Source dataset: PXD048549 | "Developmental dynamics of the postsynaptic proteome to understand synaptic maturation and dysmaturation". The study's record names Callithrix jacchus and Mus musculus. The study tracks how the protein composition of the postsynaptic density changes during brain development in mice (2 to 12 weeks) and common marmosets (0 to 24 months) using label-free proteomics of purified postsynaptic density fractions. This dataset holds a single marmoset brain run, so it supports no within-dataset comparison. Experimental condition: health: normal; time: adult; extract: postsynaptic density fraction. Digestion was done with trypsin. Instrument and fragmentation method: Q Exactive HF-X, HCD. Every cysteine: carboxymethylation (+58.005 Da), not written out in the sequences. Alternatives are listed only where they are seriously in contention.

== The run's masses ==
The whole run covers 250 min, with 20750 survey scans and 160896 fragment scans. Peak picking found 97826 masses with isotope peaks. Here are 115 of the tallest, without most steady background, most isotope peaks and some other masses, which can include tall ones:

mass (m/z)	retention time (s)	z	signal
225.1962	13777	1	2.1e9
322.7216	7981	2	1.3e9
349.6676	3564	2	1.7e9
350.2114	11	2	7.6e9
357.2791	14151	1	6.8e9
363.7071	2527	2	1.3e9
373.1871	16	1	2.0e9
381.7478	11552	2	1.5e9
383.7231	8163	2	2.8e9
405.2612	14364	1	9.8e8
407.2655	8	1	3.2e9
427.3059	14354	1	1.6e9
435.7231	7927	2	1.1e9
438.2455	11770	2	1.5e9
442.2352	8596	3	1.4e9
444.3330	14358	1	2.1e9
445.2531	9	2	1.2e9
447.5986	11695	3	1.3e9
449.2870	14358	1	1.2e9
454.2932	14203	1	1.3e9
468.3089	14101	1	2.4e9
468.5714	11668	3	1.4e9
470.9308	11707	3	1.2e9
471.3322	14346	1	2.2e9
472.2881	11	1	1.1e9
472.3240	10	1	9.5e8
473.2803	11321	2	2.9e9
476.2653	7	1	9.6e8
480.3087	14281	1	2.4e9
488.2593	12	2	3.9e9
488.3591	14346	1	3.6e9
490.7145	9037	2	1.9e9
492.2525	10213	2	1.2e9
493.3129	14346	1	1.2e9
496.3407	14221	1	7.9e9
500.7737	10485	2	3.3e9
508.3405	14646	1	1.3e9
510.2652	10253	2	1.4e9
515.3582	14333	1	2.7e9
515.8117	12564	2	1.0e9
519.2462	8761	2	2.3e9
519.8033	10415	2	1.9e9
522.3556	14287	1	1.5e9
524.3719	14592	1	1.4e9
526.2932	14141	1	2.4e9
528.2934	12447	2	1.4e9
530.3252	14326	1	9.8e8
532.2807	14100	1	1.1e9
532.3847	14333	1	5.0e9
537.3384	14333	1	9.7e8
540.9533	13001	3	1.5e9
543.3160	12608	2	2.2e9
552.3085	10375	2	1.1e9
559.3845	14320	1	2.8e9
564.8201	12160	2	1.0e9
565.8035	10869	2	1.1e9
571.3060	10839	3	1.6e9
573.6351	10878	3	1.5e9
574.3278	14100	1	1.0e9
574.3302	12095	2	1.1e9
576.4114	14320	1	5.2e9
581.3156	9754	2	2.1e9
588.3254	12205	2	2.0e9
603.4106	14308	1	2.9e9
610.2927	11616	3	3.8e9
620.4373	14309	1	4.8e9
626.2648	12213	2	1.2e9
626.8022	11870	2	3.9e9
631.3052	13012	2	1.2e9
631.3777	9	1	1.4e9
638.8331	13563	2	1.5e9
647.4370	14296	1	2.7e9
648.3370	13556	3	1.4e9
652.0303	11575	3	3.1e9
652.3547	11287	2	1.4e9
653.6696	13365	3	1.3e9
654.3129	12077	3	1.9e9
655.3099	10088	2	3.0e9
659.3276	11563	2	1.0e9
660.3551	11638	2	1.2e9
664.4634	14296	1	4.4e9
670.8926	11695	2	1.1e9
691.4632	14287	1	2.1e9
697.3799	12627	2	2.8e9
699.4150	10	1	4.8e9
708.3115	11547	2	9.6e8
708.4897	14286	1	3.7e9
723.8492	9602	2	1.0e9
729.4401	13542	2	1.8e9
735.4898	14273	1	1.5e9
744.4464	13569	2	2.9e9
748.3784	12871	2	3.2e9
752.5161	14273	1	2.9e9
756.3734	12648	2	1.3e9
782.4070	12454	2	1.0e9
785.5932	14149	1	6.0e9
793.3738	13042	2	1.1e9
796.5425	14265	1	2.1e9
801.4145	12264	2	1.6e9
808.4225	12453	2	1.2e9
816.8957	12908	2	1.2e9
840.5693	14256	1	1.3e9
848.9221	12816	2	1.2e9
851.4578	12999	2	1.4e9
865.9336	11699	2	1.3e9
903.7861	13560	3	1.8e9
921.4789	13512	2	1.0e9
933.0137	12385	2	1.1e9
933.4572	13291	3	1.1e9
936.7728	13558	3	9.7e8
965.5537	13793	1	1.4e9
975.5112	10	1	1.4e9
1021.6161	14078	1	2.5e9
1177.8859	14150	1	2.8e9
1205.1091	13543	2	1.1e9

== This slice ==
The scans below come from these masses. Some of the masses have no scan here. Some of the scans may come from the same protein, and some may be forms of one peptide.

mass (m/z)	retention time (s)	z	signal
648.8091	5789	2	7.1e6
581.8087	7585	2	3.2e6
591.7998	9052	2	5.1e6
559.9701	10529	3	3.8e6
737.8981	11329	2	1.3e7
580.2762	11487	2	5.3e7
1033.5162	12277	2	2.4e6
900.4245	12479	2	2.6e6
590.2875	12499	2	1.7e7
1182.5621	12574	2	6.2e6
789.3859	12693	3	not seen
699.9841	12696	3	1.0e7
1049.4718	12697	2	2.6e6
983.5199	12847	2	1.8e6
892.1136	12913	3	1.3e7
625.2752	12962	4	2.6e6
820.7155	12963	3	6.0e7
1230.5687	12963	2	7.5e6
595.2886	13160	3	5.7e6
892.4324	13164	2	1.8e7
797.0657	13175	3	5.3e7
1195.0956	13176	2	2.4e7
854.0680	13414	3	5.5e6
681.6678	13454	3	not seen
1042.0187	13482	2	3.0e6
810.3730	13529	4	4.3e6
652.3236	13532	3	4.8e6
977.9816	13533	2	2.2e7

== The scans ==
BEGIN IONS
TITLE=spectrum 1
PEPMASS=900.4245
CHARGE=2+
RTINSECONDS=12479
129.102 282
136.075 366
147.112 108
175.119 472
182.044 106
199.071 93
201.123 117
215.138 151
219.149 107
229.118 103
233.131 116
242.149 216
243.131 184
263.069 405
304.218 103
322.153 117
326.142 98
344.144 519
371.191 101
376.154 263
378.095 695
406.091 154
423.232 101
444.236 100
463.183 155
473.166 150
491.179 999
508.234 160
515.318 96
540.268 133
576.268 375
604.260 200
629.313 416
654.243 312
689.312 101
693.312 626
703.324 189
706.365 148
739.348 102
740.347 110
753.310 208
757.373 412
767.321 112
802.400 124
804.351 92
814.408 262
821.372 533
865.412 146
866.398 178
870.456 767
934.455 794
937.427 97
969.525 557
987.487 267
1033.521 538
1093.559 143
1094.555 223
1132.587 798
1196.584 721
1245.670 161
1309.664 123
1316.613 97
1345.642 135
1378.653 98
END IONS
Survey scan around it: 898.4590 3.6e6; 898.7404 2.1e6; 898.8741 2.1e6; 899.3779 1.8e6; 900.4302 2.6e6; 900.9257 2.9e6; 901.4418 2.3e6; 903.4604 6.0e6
Top hit: IDDM[Oxidation]IYVLQGQWM[Oxidation]R
Estimated confidence: 0.99
Source protein: Cytochrome b-c1 complex subunit 1, mitochondrial (UQCRC1, A0A2R8MIH3)
Fragment matches: 136.08 -> imm. Y, 175.12 -> y1, 201.12 -> a2, 229.12 -> b2, 242.15 -> internal LQ, 263.07 -> internal DM[Oxidation], 322.15 -> y2, 344.14 -> b3, 376.15 -> internal DM[Oxidation]I, 378.10 -> internal DDM[Oxidation], 444.24 -> y3-64, 463.18 -> a4, 473.17 -> b4-18, 491.18 -> b4, 508.23 -> y3, 540.27 -> b5-64, 576.27 -> a5, 604.26 -> b5, 629.31 -> y5-64, 693.31 -> y5, 703.32 -> b6-64, 757.37 -> y6-64, 767.32 -> b6, 802.40 -> b7-64, 804.35 -> y6-17, 821.37 -> y6, 866.40 -> b7, 870.46 -> y7-64, 934.46 -> y7, 969.53 -> y8-64, 1033.52 -> y8, 1132.59 -> y9-64, 1196.58 -> y9, 1245.67 -> y10-64, 1309.66 -> y10
Probable second peptide in the scan: GRELPTAFDYVEFTR (2+, m/z 900.95): 423.23 -> y3, 814.41 -> y6, 987.49 -> b9, 1345.64 -> y11, 1378.65 -> b12

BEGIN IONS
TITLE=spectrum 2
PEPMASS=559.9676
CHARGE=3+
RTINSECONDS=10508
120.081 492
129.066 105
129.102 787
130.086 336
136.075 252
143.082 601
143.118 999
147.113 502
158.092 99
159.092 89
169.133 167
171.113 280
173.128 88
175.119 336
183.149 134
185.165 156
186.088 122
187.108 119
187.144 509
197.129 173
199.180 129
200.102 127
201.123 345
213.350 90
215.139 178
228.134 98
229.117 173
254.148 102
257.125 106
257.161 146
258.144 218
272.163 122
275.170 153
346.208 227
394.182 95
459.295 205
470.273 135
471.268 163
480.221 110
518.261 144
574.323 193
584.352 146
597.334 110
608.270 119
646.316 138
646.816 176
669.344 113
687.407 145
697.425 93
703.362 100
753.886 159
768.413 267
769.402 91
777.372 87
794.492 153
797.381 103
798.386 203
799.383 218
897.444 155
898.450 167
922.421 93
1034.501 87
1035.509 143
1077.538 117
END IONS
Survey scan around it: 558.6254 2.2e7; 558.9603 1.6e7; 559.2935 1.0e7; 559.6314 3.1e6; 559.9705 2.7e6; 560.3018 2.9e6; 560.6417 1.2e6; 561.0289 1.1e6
Top hit: AAGGVEHQQLLDLAQK
Estimated confidence: 0.99
Source protein: Cytochrome b-c1 complex subunit 1, mitochondrial (UQCRC1, A0A2R8MIH3)
Fragment matches: 129.10 -> y1-18, 130.09 -> y1-17, 143.08 -> b2, 147.11 -> y1, 186.09 -> internal AGG, 200.10 -> b3, 257.13 -> b4, 257.16 -> y2-18, 258.14 -> y2-17, 275.17 -> y2, 346.21 -> y3, 394.18 -> internal HQQ, 459.30 -> y4, 574.32 -> y5, 597.33 -> y10(2+), 687.41 -> y6, 768.41 -> y14(2+)

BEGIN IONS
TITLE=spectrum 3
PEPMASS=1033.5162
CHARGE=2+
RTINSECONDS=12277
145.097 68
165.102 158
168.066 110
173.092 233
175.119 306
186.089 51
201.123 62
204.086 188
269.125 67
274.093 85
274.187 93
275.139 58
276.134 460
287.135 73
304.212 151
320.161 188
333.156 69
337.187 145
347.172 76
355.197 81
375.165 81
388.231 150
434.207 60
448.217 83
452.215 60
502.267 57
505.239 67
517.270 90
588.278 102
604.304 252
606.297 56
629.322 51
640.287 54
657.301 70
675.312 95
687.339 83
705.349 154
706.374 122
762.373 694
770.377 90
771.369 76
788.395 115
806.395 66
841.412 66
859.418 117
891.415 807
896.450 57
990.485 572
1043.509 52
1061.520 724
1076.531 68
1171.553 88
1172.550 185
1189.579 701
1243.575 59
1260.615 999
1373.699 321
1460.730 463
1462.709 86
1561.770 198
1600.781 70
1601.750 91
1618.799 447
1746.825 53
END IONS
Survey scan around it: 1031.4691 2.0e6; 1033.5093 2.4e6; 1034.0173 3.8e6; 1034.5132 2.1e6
Top hit: TAFQGTSLAQAVEGTSENVR
Estimated confidence: 0.99
Source protein: Cytochrome b-c1 complex subunit 1, mitochondrial (UQCRC1, A0A2R8MIH3)
Fragment matches: 145.10 -> a2, 173.09 -> b2, 175.12 -> y1, 186.09 -> internal QG, 201.12 -> internal SL, 269.13 -> internal QGT-18, 274.19 -> y2, 276.13 -> internal FQ, 287.14 -> internal QGT, 320.16 -> b3, 333.16 -> internal FQG, 347.17 -> internal AFQ, 388.23 -> y3, 448.22 -> b4, 505.24 -> b5, 517.27 -> y4, 588.28 -> b6-18, 604.30 -> y5, 675.31 -> b7-18, 687.34 -> y6-18, 705.35 -> y6, 762.37 -> y7, 788.40 -> b8-18, 806.40 -> b8, 891.42 -> y8, 990.49 -> y9, 1043.51 -> y10-18, 1061.52 -> y10, 1076.53 -> b11, 1172.55 -> y11-17, 1189.58 -> y11, 1243.58 -> y12-17, 1260.62 -> y12, 1373.70 -> y13, 1460.73 -> y14, 1462.71 -> b15, 1561.77 -> y15, 1600.78 -> y16-18, 1618.80 -> y16

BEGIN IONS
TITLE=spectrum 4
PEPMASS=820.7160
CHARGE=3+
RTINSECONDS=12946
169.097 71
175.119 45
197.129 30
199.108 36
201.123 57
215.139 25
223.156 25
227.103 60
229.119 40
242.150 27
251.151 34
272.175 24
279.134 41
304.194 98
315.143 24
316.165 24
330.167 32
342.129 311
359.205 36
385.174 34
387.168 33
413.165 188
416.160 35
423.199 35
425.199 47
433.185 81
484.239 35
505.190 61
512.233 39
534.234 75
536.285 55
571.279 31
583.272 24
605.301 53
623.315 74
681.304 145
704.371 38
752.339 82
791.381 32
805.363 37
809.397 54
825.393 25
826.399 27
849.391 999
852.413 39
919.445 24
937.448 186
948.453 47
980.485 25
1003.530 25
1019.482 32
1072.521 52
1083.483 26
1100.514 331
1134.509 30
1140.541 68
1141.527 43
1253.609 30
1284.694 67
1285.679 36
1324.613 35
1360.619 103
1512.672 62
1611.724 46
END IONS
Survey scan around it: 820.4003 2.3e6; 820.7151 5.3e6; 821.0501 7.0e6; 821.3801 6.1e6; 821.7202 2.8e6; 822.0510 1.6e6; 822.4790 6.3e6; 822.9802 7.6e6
Top hit: HLGDISWQYPEDAVPAFTPCR
Estimated confidence: 0.99
Source protein: Cytochrome b-c1 complex subunit 1, mitochondrial (UQCRC1, A0A2R8MIH3)
Fragment matches: 169.10 -> internal PA, 175.12 -> y1, 197.13 -> internal VP, 199.11 -> internal TP, 201.12 -> internal IS, 223.16 -> a2, 227.10 -> internal PE, 229.12 -> internal DI, 251.15 -> b2, 315.14 -> internal WQ, 316.17 -> internal PAF, 342.13 -> internal PED, 413.17 -> internal PEDA, 416.16 -> y3-17, 423.20 -> b4, 425.20 -> y7(2+), 433.19 -> y3, 505.19 -> internal YPED, 512.23 -> internal PEDAV, 534.23 -> y4, 536.29 -> b5, 605.30 -> b6-18, 623.32 -> b6, 681.30 -> y5, 752.34 -> y6, 791.38 -> b7-18, 809.40 -> b7, 849.39 -> y7, 919.45 -> b8-18, 937.45 -> b8, 948.45 -> y8, 1072.52 -> a9, 1083.48 -> b9-17, 1100.51 -> b9, 1360.62 -> y12, 1512.67 -> b13, 1611.72 -> b14

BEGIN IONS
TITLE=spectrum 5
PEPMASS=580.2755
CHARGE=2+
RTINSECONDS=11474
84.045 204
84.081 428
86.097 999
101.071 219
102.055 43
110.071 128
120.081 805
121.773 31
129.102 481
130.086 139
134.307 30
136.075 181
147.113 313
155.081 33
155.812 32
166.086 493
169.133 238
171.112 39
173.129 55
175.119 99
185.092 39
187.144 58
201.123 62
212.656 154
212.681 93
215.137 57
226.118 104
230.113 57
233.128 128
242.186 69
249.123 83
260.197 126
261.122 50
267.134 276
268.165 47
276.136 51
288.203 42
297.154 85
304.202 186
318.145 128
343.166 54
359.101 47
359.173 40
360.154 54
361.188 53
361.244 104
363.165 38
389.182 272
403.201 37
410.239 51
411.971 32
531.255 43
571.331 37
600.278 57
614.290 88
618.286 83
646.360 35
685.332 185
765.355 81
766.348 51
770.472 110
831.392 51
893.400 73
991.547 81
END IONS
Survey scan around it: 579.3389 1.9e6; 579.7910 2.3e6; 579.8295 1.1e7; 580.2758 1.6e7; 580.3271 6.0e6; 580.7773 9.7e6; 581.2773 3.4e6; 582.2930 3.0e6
Top hit: KLCQSFQTF
Estimated confidence: 0.99
Source protein: Cytochrome b-c1 complex subunit 1, mitochondrial (UQCRC1, A0A2R8MIH3)
Fragment matches: 84.05 -> imm. Q-17, 84.08 -> imm. K-17, 86.10 -> imm. L/I, 101.07 -> imm. Q, 120.08 -> imm. F, 166.09 -> y1, 242.19 -> b2, 249.12 -> y2-18, 267.13 -> y2, 363.17 -> internal QSF, 403.20 -> b3, 531.26 -> b4, 600.28 -> b5-18, 618.29 -> b5, 765.36 -> b6

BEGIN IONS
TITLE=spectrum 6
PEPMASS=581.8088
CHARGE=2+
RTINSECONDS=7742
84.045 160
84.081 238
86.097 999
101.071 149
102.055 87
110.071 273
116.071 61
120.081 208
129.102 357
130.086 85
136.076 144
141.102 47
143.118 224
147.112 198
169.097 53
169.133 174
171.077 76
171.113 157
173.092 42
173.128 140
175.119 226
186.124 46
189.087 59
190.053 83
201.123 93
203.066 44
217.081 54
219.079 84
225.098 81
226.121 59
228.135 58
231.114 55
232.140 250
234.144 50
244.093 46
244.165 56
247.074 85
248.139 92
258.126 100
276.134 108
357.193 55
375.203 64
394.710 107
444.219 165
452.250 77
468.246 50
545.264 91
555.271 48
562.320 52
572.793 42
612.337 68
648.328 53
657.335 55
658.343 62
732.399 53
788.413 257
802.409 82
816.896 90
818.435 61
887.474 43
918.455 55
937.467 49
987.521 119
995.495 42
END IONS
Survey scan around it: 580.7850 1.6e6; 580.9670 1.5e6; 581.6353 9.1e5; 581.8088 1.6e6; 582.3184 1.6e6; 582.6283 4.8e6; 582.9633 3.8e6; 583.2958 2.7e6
Top hit: QFVPETQVSK
Estimated confidence: 0.99
Source protein: Cytochrome b-c1 complex subunit 1, mitochondrial (UQCRC1, A0A2R8MIH3)
Fragment matches: 84.05 -> imm. E-18, 84.08 -> imm. K-17, 101.07 -> a1, 102.06 -> imm. E, 120.08 -> imm. F, 129.10 -> y1-18, 130.09 -> y1-17, 147.11 -> y1, 234.14 -> y2, 248.14 -> a2, 258.13 -> b2-18, 276.13 -> b2, 357.19 -> b3-18, 375.20 -> b3, 394.71 -> y7(2+), 562.32 -> y5, 788.41 -> y7, 887.47 -> y8

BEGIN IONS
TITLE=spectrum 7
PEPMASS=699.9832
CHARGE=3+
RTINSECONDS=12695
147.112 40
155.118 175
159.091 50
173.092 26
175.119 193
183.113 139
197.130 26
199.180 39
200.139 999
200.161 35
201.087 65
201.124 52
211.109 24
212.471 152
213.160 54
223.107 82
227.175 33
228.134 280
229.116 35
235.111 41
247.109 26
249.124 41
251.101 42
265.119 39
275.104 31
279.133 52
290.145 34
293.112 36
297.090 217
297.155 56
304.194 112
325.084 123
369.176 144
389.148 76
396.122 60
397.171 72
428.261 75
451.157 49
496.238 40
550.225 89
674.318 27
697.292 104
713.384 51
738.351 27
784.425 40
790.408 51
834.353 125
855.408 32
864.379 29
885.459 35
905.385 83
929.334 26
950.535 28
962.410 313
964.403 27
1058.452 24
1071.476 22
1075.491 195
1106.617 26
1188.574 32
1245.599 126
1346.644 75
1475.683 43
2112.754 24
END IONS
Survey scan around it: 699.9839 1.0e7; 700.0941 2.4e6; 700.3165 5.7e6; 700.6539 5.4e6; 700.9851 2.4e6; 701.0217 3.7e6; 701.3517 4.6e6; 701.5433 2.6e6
Top hit: NICYAETGLLGAHFVCDR
Estimated confidence: 0.99
Source protein: Cytochrome b-c1 complex subunit 1, mitochondrial (UQCRC1, A0A2R8MIH3)
Fragment matches: 173.09 -> internal AE-28, 175.12 -> y1, 199.18 -> internal LL-28, 200.14 -> a2, 201.09 -> internal AE, 211.11 -> b2-17, 227.18 -> internal LL, 228.13 -> b2, 247.11 -> internal IC-28, 275.10 -> internal IC, 290.15 -> y2, 297.09 -> internal CY-28, 325.08 -> internal CY, 389.15 -> b3, 396.12 -> internal CYA, 451.16 -> y3, 550.23 -> y4, 697.29 -> y5, 738.35 -> y13(2+), 834.35 -> y6, 855.41 -> y15(2+), 905.39 -> y7, 962.41 -> y8, 1058.45 -> y9-17, 1075.49 -> y9, 1188.57 -> y10, 1245.60 -> y11, 1346.64 -> y12, 1475.68 -> y13

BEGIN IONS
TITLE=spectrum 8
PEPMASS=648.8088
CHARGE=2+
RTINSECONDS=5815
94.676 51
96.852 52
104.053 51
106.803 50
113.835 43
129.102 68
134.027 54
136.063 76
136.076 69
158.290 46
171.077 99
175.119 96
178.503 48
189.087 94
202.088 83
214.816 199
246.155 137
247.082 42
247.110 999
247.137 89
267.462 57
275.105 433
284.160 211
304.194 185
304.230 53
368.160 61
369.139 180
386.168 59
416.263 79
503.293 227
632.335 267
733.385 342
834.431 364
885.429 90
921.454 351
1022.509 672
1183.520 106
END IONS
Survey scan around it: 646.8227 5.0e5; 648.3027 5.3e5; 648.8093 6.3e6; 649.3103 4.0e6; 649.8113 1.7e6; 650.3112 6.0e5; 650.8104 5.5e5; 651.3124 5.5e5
Top hit: LCTSTTESAVAR
Estimated confidence: 0.99
Source protein: Cytochrome b-c1 complex subunit 1, mitochondrial (UQCRC1, A0A2R8MIH3)
Fragment matches: 171.08 -> internal TS-18, 175.12 -> y1, 189.09 -> internal TS, 246.16 -> y2, 247.11 -> a2, 275.11 -> b2, 416.26 -> y4, 503.29 -> y5, 632.34 -> y6, 733.39 -> y7, 834.43 -> y8, 921.45 -> y9, 1022.51 -> y10, 1183.52 -> y11

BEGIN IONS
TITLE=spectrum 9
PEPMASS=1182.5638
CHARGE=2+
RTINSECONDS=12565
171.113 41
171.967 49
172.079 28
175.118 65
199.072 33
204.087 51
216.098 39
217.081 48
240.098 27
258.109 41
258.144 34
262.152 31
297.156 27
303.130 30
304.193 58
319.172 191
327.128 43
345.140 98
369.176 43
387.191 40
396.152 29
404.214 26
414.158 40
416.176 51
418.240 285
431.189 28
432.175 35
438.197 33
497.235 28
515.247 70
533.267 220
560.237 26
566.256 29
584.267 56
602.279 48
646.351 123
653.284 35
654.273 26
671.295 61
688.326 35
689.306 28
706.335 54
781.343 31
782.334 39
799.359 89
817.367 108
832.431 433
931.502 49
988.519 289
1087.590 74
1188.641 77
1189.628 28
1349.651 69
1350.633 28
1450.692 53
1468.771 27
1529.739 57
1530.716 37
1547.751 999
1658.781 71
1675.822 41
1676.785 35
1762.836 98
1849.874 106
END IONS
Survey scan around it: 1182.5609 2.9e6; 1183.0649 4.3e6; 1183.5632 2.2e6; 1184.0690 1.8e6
Top hit: VASEQSSQPTCTVGVWIDVGSR
Estimated confidence: 0.99
Source protein: Cytochrome b-c1 complex subunit 1, mitochondrial (UQCRC1, A0A2R8MIH3)
Fragment matches: 171.11 -> b2, 175.12 -> y1, 199.07 -> internal SE-18, 216.10 -> internal QS, 217.08 -> internal SE, 240.10 -> internal EQ-18, 258.11 -> internal EQ, 258.14 -> b3, 262.15 -> y2, 303.13 -> internal QSS, 319.17 -> y3, 327.13 -> internal SEQ-18, 345.14 -> internal SEQ, 369.18 -> b4-18, 387.19 -> b4, 416.18 -> internal ASEQ, 418.24 -> y4, 431.19 -> internal QSSQ, 432.18 -> internal SEQS, 497.24 -> b5-18, 515.25 -> b5, 533.27 -> y5, 560.24 -> internal PTCTV, 584.27 -> b6-18, 602.28 -> b6, 646.35 -> y6, 671.30 -> b7-18, 689.31 -> b7, 799.36 -> b8-18, 817.37 -> b8, 832.43 -> y7, 931.50 -> y8, 988.52 -> y9, 1087.59 -> y10, 1188.64 -> y11, 1349.65 -> y12, 1450.69 -> y13, 1529.74 -> y14-18, 1530.72 -> y14-17, 1547.75 -> y14, 1658.78 -> y15-17, 1675.82 -> y15, 1762.84 -> y16, 1849.87 -> y17

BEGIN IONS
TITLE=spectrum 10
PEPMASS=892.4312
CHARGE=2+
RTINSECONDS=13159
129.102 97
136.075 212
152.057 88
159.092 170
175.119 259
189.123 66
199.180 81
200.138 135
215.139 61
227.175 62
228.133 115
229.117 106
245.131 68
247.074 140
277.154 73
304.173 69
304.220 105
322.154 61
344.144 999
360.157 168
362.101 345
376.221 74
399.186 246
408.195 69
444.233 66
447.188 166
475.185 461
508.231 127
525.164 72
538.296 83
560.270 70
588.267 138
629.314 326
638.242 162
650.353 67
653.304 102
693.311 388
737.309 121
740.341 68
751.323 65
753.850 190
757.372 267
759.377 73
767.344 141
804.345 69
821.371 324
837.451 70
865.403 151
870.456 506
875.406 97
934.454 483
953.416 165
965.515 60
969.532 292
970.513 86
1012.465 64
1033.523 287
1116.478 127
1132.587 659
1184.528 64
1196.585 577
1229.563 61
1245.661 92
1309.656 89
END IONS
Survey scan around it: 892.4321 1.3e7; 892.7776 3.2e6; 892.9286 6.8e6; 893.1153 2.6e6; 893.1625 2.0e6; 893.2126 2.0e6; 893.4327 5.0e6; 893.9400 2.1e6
Against scan 1, this peptide measures about 15.99 Da lighter. Shared peaks include scan 1's y1, y2, y3, y5, y6, y7, y8 and y9. Moved by the same mass: that scan's b4 to 475.19, b5 to 588.27.
Top hit: IDDMIYVLQGQWM[Oxidation]R
Estimated confidence: 0.99
Source protein: Cytochrome b-c1 complex subunit 1, mitochondrial (UQCRC1, A0A2R8MIH3)
Fragment matches: 136.08 -> imm. Y, 159.09 -> imm. W, 175.12 -> y1, 229.12 -> b2, 245.13 -> internal MI, 247.07 -> internal DM, 277.15 -> internal IY, 322.15 -> y2, 344.14 -> b3, 360.16 -> internal DMI, 362.10 -> internal DDM, 376.22 -> internal IYV, 408.20 -> internal MIY, 444.23 -> y3-64, 447.19 -> a4, 475.19 -> b4, 508.23 -> y3, 560.27 -> a5, 588.27 -> b5, 629.31 -> y5-64, 693.31 -> y5, 757.37 -> y6-64, 804.35 -> y6-17, 821.37 -> y6, 870.46 -> y7-64, 934.45 -> y7, 1033.52 -> y8, 1132.59 -> y9-64, 1196.59 -> y9

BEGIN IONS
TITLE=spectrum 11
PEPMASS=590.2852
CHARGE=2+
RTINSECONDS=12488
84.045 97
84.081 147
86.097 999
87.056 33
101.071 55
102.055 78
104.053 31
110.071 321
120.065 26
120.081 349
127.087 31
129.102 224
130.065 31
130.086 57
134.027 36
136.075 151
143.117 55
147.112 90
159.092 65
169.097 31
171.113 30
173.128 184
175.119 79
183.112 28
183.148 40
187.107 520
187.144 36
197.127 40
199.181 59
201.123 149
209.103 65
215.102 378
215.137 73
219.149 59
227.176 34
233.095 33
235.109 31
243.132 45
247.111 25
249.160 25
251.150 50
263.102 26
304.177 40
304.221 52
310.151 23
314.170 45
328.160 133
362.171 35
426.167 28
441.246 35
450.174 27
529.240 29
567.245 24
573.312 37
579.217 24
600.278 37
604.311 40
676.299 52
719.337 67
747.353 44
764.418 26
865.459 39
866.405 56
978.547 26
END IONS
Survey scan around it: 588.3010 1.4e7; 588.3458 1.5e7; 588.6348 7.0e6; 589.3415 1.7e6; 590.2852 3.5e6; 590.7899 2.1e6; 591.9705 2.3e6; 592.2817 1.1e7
Top hit: DVVFDYLHAT
Estimated confidence: 0.99
Source protein: Cytochrome b-c1 complex subunit 1, mitochondrial (UQCRC1, A0A2R8MIH3)
Fragment matches: 86.10 -> imm. L/I, 102.06 -> y1-18, 110.07 -> imm. H, 120.07 -> y1, 120.08 -> imm. F, 136.08 -> imm. Y, 187.11 -> a2, 209.10 -> internal HA, 215.10 -> b2, 235.11 -> internal FD-28, 251.15 -> internal LH, 263.10 -> internal FD, 310.15 -> y3-18, 314.17 -> b3, 328.16 -> y3, 362.17 -> internal VFD, 426.17 -> internal FDY, 441.25 -> y4, 529.24 -> internal DYLH, 604.31 -> y5, 719.34 -> y6, 866.41 -> y7

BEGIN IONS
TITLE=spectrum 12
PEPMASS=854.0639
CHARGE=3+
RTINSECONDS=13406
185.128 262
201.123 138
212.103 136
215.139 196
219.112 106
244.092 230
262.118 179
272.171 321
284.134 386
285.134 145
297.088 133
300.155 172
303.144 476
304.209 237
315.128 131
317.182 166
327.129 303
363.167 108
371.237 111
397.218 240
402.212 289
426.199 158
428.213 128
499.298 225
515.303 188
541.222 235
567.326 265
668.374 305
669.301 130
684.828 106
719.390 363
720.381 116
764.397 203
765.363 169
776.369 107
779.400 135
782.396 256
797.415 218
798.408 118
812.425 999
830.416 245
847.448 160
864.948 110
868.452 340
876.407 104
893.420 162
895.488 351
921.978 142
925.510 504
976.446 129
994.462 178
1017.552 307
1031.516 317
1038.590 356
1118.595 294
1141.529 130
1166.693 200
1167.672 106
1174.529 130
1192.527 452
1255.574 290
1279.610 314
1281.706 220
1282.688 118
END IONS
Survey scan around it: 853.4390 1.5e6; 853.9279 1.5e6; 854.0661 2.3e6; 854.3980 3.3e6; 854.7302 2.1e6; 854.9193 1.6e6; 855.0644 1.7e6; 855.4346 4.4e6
Top hit: KLCQSFQTFNICYAETGLLGAH
Estimated confidence: 0.99
Source protein: Cytochrome b-c1 complex subunit 1, mitochondrial (UQCRC1, A0A2R8MIH3)
Fragment matches: 284.13 -> y3, 363.17 -> internal QSF, 397.22 -> y4, 567.33 -> y6, 668.37 -> y7, 684.83 -> b11(2+), 765.36 -> b6, 779.40 -> y8-18, 797.42 -> y8, 868.45 -> y9, 893.42 -> b7, 976.45 -> b8-18, 994.46 -> b8, 1031.52 -> y10, 1141.53 -> b9, 1174.53 -> y11-18, 1192.53 -> y11, 1255.57 -> b10

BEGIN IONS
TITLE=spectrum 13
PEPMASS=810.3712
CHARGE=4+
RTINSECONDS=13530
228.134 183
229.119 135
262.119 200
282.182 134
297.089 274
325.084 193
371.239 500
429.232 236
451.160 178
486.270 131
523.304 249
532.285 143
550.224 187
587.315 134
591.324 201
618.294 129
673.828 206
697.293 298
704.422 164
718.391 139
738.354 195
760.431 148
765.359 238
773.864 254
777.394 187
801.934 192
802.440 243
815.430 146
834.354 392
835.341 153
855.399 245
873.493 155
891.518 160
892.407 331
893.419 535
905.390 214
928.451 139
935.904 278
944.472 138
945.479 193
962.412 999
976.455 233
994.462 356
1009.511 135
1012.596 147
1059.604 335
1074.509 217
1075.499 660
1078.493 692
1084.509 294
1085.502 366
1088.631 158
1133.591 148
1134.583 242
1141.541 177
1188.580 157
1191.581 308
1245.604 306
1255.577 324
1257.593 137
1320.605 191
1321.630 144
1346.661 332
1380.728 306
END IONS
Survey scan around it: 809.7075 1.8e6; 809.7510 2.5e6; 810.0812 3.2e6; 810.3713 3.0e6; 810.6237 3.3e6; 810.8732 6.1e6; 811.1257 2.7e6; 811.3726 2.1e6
Compared with scan 12, the neutral mass is about 678.29 Da heavier. Shared peaks include scan 12's b6, b7, b8, b9 and b10. Moved by the same mass: that scan's y3 to 962.41 (y8 here), y4 to 1075.50 (y9 here), y6 to 1245.60 (y11 here), y7 to 1346.66 (y12 here).
Top hit: KLCQSFQTFNICYAETGLLGAHFVCDR
Estimated confidence: 0.99
Source protein: Cytochrome b-c1 complex subunit 1, mitochondrial (UQCRC1, A0A2R8MIH3)
Fragment matches: 228.13 -> internal NI, 262.12 -> internal FN, 297.09 -> internal CY-28, 325.08 -> internal CY, 451.16 -> y3, 550.22 -> y4, 618.29 -> b5, 673.83 -> y12(2+), 697.29 -> y5, 738.35 -> y13(2+), 765.36 -> b6, 773.86 -> y14(2+), 834.35 -> y6, 855.40 -> y15(2+), 893.42 -> b7, 905.39 -> y7, 935.90 -> y16(2+), 962.41 -> y8, 976.46 -> b8-18, 994.46 -> b8, 1075.50 -> y9, 1141.54 -> b9, 1188.58 -> y10, 1245.60 -> y11, 1255.58 -> b10, 1346.66 -> y12

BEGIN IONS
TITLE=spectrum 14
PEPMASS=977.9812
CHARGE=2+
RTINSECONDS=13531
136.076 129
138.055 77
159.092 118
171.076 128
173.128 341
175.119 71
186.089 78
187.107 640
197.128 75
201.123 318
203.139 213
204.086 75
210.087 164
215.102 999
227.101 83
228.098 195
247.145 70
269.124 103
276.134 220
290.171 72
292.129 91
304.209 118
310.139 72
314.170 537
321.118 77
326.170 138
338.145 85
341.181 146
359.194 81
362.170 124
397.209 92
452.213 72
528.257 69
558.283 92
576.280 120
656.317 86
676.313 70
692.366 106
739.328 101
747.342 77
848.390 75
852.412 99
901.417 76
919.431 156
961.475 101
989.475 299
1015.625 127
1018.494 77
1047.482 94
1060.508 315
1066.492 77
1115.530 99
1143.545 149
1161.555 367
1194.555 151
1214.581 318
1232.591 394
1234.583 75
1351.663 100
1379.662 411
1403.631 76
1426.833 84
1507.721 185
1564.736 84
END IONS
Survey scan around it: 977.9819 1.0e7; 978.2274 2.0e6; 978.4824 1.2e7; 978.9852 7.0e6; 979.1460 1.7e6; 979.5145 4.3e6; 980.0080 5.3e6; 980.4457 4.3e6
Top hit: DVVFDYLHATAFQGTSLA
Estimated confidence: 0.99
Source protein: Cytochrome b-c1 complex subunit 1, mitochondrial (UQCRC1, A0A2R8MIH3)
Fragment matches: 136.08 -> imm. Y, 173.13 -> internal SL-28, 186.09 -> internal QG, 187.11 -> a2, 201.12 -> internal SL, 203.14 -> y2, 215.10 -> b2, 247.15 -> internal VF, 276.13 -> internal FQ, 290.17 -> y3, 314.17 -> b3, 359.19 -> internal GTSL, 362.17 -> internal VFD, 558.28 -> y6-18, 739.33 -> b6, 852.41 -> b7, 961.48 -> a8, 989.48 -> b8, 1060.51 -> b9, 1143.55 -> b10-18, 1161.56 -> b10, 1214.58 -> b11-18, 1232.59 -> b11, 1351.66 -> a12, 1379.66 -> b12, 1507.72 -> b13, 1564.74 -> b14

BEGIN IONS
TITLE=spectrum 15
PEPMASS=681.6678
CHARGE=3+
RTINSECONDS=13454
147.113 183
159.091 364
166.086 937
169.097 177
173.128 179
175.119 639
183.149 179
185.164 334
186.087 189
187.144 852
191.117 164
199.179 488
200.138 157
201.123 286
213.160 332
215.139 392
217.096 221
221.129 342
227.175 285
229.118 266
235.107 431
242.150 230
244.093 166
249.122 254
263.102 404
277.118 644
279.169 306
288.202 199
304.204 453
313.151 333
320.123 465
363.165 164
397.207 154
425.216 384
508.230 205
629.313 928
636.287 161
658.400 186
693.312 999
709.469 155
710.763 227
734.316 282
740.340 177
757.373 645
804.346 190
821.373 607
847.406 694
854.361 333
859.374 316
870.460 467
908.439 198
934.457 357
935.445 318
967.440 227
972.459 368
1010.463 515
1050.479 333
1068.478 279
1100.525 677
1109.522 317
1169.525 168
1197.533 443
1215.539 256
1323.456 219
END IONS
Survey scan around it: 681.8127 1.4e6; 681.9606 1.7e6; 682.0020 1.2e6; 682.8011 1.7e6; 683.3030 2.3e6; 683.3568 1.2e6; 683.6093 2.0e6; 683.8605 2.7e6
Against scan 1, the neutral mass is about 243.15 Da heavier. Recurring here: that scan's y1, y3, y5, y6 and y7. Moved by the same mass: that scan's b4 to 734.32 (b6 here), b5 to 847.41 (b7 here), b6 to 1010.46 (b8 here), b7 to 1109.52 (b9 here).
Top hit: MKIDDMIYVLQGQWM[Oxidation]R
Estimated confidence: 0.99
Source protein: Cytochrome b-c1 complex subunit 1, mitochondrial (UQCRC1, A0A2R8MIH3)
Fragment matches: 159.09 -> imm. W, 175.12 -> y1, 508.23 -> y3, 629.31 -> y5-64, 636.29 -> y4, 693.31 -> y5, 734.32 -> b6, 757.37 -> y6-64, 804.35 -> y6-17, 821.37 -> y6, 847.41 -> b7, 870.46 -> y7-64, 934.46 -> y7, 1010.46 -> b8, 1109.52 -> b9

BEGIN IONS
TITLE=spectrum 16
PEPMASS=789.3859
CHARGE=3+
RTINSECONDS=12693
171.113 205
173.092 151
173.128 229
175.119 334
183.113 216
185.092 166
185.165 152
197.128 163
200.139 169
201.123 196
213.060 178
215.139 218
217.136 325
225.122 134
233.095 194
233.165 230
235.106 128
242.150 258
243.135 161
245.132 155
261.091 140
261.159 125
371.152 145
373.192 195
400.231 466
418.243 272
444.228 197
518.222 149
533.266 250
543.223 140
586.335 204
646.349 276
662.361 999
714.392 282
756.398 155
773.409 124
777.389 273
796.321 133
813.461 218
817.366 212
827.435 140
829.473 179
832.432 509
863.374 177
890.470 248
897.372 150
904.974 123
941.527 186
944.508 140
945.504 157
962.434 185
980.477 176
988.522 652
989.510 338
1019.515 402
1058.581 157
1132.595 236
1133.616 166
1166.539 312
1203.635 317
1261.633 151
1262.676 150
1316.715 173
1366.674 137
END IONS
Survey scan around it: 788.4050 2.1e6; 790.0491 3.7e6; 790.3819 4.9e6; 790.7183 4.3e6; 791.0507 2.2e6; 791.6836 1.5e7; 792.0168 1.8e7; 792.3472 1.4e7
Top hit: VASEQSSQPTCTVGVWIDVGSR via the M+2 peak
Estimated confidence: 0.90
Source protein: Cytochrome b-c1 complex subunit 1, mitochondrial (UQCRC1, A0A2R8MIH3)
Fragment matches: 171.11 -> b2, 175.12 -> y1, 400.23 -> y4-18, 418.24 -> y4, 533.27 -> y5, 646.35 -> y6, 817.37 -> b8, 832.43 -> y7, 980.48 -> y18-18(2+), 988.52 -> y9

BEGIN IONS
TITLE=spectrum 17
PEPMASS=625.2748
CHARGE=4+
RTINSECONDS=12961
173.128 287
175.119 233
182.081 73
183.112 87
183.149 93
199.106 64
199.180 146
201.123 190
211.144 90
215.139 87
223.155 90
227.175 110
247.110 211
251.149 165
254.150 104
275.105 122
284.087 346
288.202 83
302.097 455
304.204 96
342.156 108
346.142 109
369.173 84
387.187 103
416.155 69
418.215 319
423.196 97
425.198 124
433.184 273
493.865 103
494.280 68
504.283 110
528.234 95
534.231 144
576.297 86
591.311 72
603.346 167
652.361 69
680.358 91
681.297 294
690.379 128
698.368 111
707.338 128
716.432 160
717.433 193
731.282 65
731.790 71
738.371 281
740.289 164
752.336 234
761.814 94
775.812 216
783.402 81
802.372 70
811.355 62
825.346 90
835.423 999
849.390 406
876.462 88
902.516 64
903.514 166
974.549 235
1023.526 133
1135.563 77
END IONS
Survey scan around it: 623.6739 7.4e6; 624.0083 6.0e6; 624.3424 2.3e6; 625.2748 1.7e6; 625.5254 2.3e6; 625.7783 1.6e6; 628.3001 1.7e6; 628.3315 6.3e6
Against scan 4, the neutral mass is about 37.94 Da heavier. The peaks in common include scan 4's b4, y1, y3, y4, y5, y6, y7 and y7(2+).
Top hit: HLGDISWQYPEDAVPAFTPCR and a calcium ion in place of two protons (+37.947 Da), position not fixed by the fragments
Estimated confidence: 0.90
Source protein: Cytochrome b-c1 complex subunit 1, mitochondrial (UQCRC1, A0A2R8MIH3)
Fragment matches: 175.12 -> y1, 223.16 -> a2, 251.15 -> b2, 416.16 -> y3-17, 423.20 -> b4, 425.20 -> y7(2+), 433.18 -> y3, 534.23 -> y4, 681.30 -> y5, 731.28 -> b12-18(2+), 740.29 -> b12(2+), 752.34 -> y6, 775.81 -> b13(2+), 825.35 -> b14(2+), 849.39 -> y7

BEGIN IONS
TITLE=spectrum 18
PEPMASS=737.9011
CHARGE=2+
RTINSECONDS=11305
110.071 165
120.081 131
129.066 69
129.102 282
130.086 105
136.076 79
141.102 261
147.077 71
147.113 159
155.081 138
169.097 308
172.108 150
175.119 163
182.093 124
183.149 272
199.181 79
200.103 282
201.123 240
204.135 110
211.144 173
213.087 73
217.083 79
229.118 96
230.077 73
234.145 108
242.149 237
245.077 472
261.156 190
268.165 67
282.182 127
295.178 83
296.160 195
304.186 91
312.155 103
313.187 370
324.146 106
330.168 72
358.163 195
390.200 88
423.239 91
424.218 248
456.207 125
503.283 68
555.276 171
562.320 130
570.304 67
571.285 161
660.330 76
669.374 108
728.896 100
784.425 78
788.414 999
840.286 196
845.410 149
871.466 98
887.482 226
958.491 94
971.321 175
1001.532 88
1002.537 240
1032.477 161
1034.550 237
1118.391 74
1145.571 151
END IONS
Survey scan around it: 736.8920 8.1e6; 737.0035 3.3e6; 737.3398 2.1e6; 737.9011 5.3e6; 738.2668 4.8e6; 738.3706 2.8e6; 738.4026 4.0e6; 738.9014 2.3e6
Compared with scan 6, the neutral mass is about 312.18 Da heavier. The peaks in common include that scan's y1, y2, y5, y7 and y8.
Top hit: QALQFVPETQVSK
Estimated confidence: 0.99
Source protein: Cytochrome b-c1 complex subunit 1, mitochondrial (UQCRC1, A0A2R8MIH3)
Fragment matches: 120.08 -> imm. F, 129.10 -> y1-18, 130.09 -> y1-17, 147.11 -> y1, 172.11 -> a2, 182.09 -> b2-18, 200.10 -> b2, 234.15 -> y2, 242.15 -> internal LQ, 295.18 -> b3-18, 296.16 -> b3-17, 313.19 -> b3, 423.24 -> b4-18, 424.22 -> b4-17, 456.21 -> internal PETQ, 555.28 -> internal PETQV, 562.32 -> y5, 570.30 -> b5-18, 571.29 -> b5-17, 669.37 -> b6-18, 728.90 -> prec-18(2+), 788.41 -> y7, 887.48 -> y8, 1034.55 -> y9

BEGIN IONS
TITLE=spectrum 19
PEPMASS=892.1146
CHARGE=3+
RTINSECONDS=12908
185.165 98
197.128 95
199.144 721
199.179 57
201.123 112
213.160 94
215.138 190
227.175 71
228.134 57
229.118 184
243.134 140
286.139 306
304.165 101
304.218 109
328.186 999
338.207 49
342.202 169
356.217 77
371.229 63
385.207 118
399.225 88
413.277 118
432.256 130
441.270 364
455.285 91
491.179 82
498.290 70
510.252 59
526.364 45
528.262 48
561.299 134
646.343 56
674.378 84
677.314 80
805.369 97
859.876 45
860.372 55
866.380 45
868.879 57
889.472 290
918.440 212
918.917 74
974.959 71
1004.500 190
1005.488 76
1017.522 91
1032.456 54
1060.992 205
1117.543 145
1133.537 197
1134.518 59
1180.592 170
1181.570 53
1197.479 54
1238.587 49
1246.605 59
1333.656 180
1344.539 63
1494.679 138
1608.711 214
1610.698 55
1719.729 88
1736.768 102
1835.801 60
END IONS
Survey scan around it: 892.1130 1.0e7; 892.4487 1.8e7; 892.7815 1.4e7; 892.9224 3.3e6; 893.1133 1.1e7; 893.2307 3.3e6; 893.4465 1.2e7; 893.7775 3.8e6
Top hit: VVEILGDIVQNCSLEDSQIEKER
Estimated confidence: 0.99
Source protein: Cytochrome b-c1 complex subunit 1, mitochondrial (UQCRC1, A0A2R8MIH3)
Fragment matches: 185.17 -> internal IV-28, 199.14 -> b2, 199.18 -> internal IL-28, 201.12 -> internal SL, 213.16 -> internal IV, 215.14 -> internal EI-28, 227.18 -> internal IL, 228.13 -> internal VQ, 229.12 -> internal VE, 243.13 -> internal EI, 286.14 -> internal LGD, 304.17 -> y2, 328.19 -> b3, 338.21 -> internal EIL-18, 342.20 -> internal VEI, 356.22 -> internal EIL, 371.23 -> internal IEK, 385.21 -> internal GDIV, 399.23 -> internal ILGD, 413.28 -> a4, 432.26 -> y3, 441.27 -> b4, 455.29 -> internal VEIL, 491.18 -> internal CSLE, 561.30 -> y4, 674.38 -> y5, 859.88 -> y14-18(2+), 860.37 -> y14-17(2+), 868.88 -> y14(2+), 889.47 -> y7, 974.96 -> y16(2+), 1004.50 -> y8, 1060.99 -> y18(2+), 1117.54 -> y19(2+), 1133.54 -> y9, 1238.59 -> y21(2+), 1246.61 -> y10, 1333.66 -> y11, 1494.68 -> y12, 1608.71 -> y13, 1719.73 -> y14-17, 1736.77 -> y14

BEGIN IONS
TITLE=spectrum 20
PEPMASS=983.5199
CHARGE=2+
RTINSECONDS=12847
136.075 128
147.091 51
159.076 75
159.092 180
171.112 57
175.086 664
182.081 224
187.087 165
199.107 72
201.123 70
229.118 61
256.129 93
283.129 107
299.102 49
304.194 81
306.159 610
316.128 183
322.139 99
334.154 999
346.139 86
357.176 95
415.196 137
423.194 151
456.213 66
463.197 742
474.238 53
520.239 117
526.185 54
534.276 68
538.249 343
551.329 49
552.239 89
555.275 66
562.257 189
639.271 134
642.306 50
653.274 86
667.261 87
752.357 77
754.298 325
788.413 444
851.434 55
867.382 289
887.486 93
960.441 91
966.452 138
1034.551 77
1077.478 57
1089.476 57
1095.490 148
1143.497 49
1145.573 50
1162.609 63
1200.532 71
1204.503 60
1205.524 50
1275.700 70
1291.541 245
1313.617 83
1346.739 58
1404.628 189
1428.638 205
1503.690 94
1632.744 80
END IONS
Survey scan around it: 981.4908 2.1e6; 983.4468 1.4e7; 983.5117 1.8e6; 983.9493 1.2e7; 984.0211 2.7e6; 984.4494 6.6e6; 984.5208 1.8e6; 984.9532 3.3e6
Compared with scan 18, this peptide measures about 491.24 Da heavier. Shared peaks include scan 18's y7, y8 and y9.
Top hit: TATFAQALQFVPETQVSK
Estimated confidence: 0.90
Source protein: Cytochrome b-c1 complex subunit 1, mitochondrial (UQCRC1, A0A2R8MIH3)
Fragment matches: 256.13 -> b3-18, 474.24 -> b5-18, 788.41 -> y7, 887.49 -> y8, 1034.55 -> y9, 1145.57 -> y10-17, 1162.61 -> y10, 1275.70 -> y11, 1346.74 -> y12

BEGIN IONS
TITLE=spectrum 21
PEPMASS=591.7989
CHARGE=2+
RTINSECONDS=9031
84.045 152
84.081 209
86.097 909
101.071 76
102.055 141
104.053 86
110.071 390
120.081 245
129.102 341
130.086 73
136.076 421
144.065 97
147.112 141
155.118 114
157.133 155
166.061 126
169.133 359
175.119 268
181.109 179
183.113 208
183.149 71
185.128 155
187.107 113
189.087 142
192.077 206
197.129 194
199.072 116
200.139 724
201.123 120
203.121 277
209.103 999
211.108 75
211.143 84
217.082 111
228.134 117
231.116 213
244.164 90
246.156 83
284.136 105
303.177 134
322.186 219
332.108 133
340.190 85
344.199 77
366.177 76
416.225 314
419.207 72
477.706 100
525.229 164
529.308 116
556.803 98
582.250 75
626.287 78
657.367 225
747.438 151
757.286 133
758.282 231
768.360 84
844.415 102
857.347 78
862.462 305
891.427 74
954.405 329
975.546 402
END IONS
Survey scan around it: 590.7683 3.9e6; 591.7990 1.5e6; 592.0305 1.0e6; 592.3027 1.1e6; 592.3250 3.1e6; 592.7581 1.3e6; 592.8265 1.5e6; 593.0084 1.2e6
Top hit: MVLAAAGGVEHQ
Estimated confidence: 0.40
Source protein: Cytochrome b-c1 complex subunit 1, mitochondrial (UQCRC1, A0A2R8MIH3), if the peptide is right
Fragment matches: 84.05 -> imm. E-18, 86.10 -> imm. L/I, 101.07 -> imm. Q, 102.06 -> imm. E, 104.05 -> imm. M, 110.07 -> imm. H, 203.12 -> a2, 231.12 -> b2, 284.14 -> y2, 344.20 -> b3, 626.29 -> y6, 768.36 -> y8

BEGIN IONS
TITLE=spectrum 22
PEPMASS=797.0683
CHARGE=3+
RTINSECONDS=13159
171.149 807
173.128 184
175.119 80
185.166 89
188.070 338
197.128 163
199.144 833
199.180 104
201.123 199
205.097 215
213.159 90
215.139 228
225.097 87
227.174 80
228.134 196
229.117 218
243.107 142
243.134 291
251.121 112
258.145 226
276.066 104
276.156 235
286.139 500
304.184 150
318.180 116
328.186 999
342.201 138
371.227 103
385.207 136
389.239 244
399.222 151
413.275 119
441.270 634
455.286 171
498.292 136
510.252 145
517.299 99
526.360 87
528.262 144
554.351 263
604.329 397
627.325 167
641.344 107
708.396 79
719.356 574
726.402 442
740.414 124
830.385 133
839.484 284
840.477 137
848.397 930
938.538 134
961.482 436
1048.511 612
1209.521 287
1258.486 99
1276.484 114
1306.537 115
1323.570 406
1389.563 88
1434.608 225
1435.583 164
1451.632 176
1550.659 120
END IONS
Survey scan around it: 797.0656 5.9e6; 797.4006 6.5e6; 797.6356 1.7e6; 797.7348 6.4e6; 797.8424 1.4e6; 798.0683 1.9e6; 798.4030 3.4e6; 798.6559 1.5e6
Against scan 19, this peptide measures about 285.14 Da lighter. Shared peaks include that scan's b2, b3 and b4. Shifted by that mass: scan 19's y4 to 276.16 (y2 here), y5 to 389.24 (y3 here), y7 to 604.33 (y5 here), y8 to 719.36 (y6 here), y9 to 848.40 (y7 here).
Top hit: VVEILGDIVQNCSLEDSQIEK
Estimated confidence: 0.99
Source protein: Cytochrome b-c1 complex subunit 1, mitochondrial (UQCRC1, A0A2R8MIH3)
Fragment matches: 171.15 -> a2, 173.13 -> internal SL-28, 185.17 -> internal IV-28, 199.14 -> b2, 199.18 -> internal IL-28, 201.12 -> internal SL, 213.16 -> internal IV, 215.14 -> internal EI-28, 227.17 -> internal IL, 228.13 -> internal VQ, 229.12 -> internal VE, 243.11 -> internal QN, 243.13 -> internal EI, 258.15 -> y2-18, 276.07 -> internal NC, 276.16 -> y2, 286.14 -> internal LGD, 328.19 -> b3, 342.20 -> internal VEI, 371.23 -> y3-18, 385.21 -> internal GDIV, 389.24 -> y3, 399.22 -> internal ILGD, 413.28 -> a4, 441.27 -> b4, 455.29 -> internal VEIL, 517.30 -> y4, 526.36 -> a5, 554.35 -> b5, 604.33 -> y5, 708.40 -> b7-18, 719.36 -> y6, 726.40 -> b7, 830.39 -> y7-18, 839.48 -> b8, 848.40 -> y7, 961.48 -> y8, 1048.51 -> y9, 1209.52 -> y10, 1306.54 -> y11-17, 1323.57 -> y11, 1434.61 -> y12-17, 1451.63 -> y12

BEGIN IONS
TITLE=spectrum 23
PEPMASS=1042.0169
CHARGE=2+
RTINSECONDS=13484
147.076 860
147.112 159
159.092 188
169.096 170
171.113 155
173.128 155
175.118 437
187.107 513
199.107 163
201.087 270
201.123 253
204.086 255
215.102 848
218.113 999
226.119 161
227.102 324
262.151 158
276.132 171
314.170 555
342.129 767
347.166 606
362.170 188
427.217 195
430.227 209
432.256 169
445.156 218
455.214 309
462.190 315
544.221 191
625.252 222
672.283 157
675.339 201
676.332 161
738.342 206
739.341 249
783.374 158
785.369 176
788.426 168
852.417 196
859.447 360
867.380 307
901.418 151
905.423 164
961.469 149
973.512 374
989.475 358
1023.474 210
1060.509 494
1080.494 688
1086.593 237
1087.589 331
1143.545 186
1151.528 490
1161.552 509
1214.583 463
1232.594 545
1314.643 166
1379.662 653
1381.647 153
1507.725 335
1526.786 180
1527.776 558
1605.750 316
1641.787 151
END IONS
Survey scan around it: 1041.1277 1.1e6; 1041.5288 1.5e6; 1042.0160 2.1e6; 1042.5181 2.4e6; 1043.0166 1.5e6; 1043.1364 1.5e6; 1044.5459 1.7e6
Against scan 14, this peptide measures about 128.07 Da heavier. The peaks in common include that scan's b6, b7, b8, b9, b10, b11, b12 and b13.
Top hit: DVVFDYLHATAFQGTSLAQ
Estimated confidence: 0.99
Source protein: Cytochrome b-c1 complex subunit 1, mitochondrial (UQCRC1, A0A2R8MIH3)
Fragment matches: 147.08 -> y1, 173.13 -> internal SL-28, 187.11 -> a2, 201.09 -> y2-17, 201.12 -> internal SL, 215.10 -> b2, 218.11 -> y2, 276.13 -> internal FQ, 314.17 -> b3, 362.17 -> internal VFD, 739.34 -> b6, 852.42 -> b7, 905.42 -> y9-17, 989.48 -> b8, 1060.51 -> b9, 1143.55 -> b10-18, 1161.55 -> b10, 1214.58 -> b11-18, 1232.59 -> b11, 1379.66 -> b12, 1507.73 -> b13, 1605.75 -> y15-17

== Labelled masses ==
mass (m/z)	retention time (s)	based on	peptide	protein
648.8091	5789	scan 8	LCTSTTESAVAR	UQCRC1
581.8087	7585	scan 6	QFVPETQVSK	UQCRC1
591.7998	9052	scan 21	MVLAAAGGVEHQ (only a guess)	UQCRC1, if the peptide is right
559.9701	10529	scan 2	AAGGVEHQQLLDLAQK	UQCRC1
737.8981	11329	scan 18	QALQFVPETQVSK	UQCRC1
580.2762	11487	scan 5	KLCQSFQTF	UQCRC1
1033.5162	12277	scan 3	TAFQGTSLAQAVEGTSENVR	UQCRC1
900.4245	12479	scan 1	IDDM[Oxidation]IYVLQGQWM[Oxidation]R	UQCRC1
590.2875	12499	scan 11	DVVFDYLHAT	UQCRC1
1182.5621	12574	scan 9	VASEQSSQPTCTVGVWIDVGSR	UQCRC1
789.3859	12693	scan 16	VASEQSSQPTCTVGVWIDVGSR via the M+2 peak	UQCRC1
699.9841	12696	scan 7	NICYAETGLLGAHFVCDR	UQCRC1
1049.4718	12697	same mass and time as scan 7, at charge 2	NICYAETGLLGAHFVCDR	UQCRC1
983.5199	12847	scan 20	TATFAQALQFVPETQVSK	UQCRC1
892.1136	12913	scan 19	VVEILGDIVQNCSLEDSQIEKER	UQCRC1
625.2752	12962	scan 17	HLGDISWQYPEDAVPAFTPCR plus a calcium ion in place of two protons (+37.947 Da), site not determined	UQCRC1
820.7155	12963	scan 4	HLGDISWQYPEDAVPAFTPCR	UQCRC1
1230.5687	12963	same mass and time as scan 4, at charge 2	HLGDISWQYPEDAVPAFTPCR	UQCRC1
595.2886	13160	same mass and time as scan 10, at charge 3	IDDMIYVLQGQWM[Oxidation]R	UQCRC1
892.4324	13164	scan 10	IDDMIYVLQGQWM[Oxidation]R	UQCRC1
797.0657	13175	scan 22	VVEILGDIVQNCSLEDSQIEK	UQCRC1
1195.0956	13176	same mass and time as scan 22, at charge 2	VVEILGDIVQNCSLEDSQIEK	UQCRC1
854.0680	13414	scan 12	KLCQSFQTFNICYAETGLLGAH	UQCRC1
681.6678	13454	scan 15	MKIDDMIYVLQGQWM[Oxidation]R	UQCRC1
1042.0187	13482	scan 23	DVVFDYLHATAFQGTSLAQ	UQCRC1
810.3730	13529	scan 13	KLCQSFQTFNICYAETGLLGAHFVCDR	UQCRC1
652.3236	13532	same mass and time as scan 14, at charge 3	DVVFDYLHATAFQGTSLA	UQCRC1
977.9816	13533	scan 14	DVVFDYLHATAFQGTSLA	UQCRC1

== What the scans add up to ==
- Scans 1, 2, 3, 4, 5, 6, 7, 8, 9, 10, 11, 12, 13, 14, 15, 16, 17, 18, 19, 20, 22 and 23: 19 peptides of Cytochrome b-c1 complex subunit 1, mitochondrial (UQCRC1, A0A2R8MIH3). These scans cover residues 35-52, 59-80, 143-165, 181-209, 233-269 and 336-390 of its 480 residues. Scan 21 may belong here too.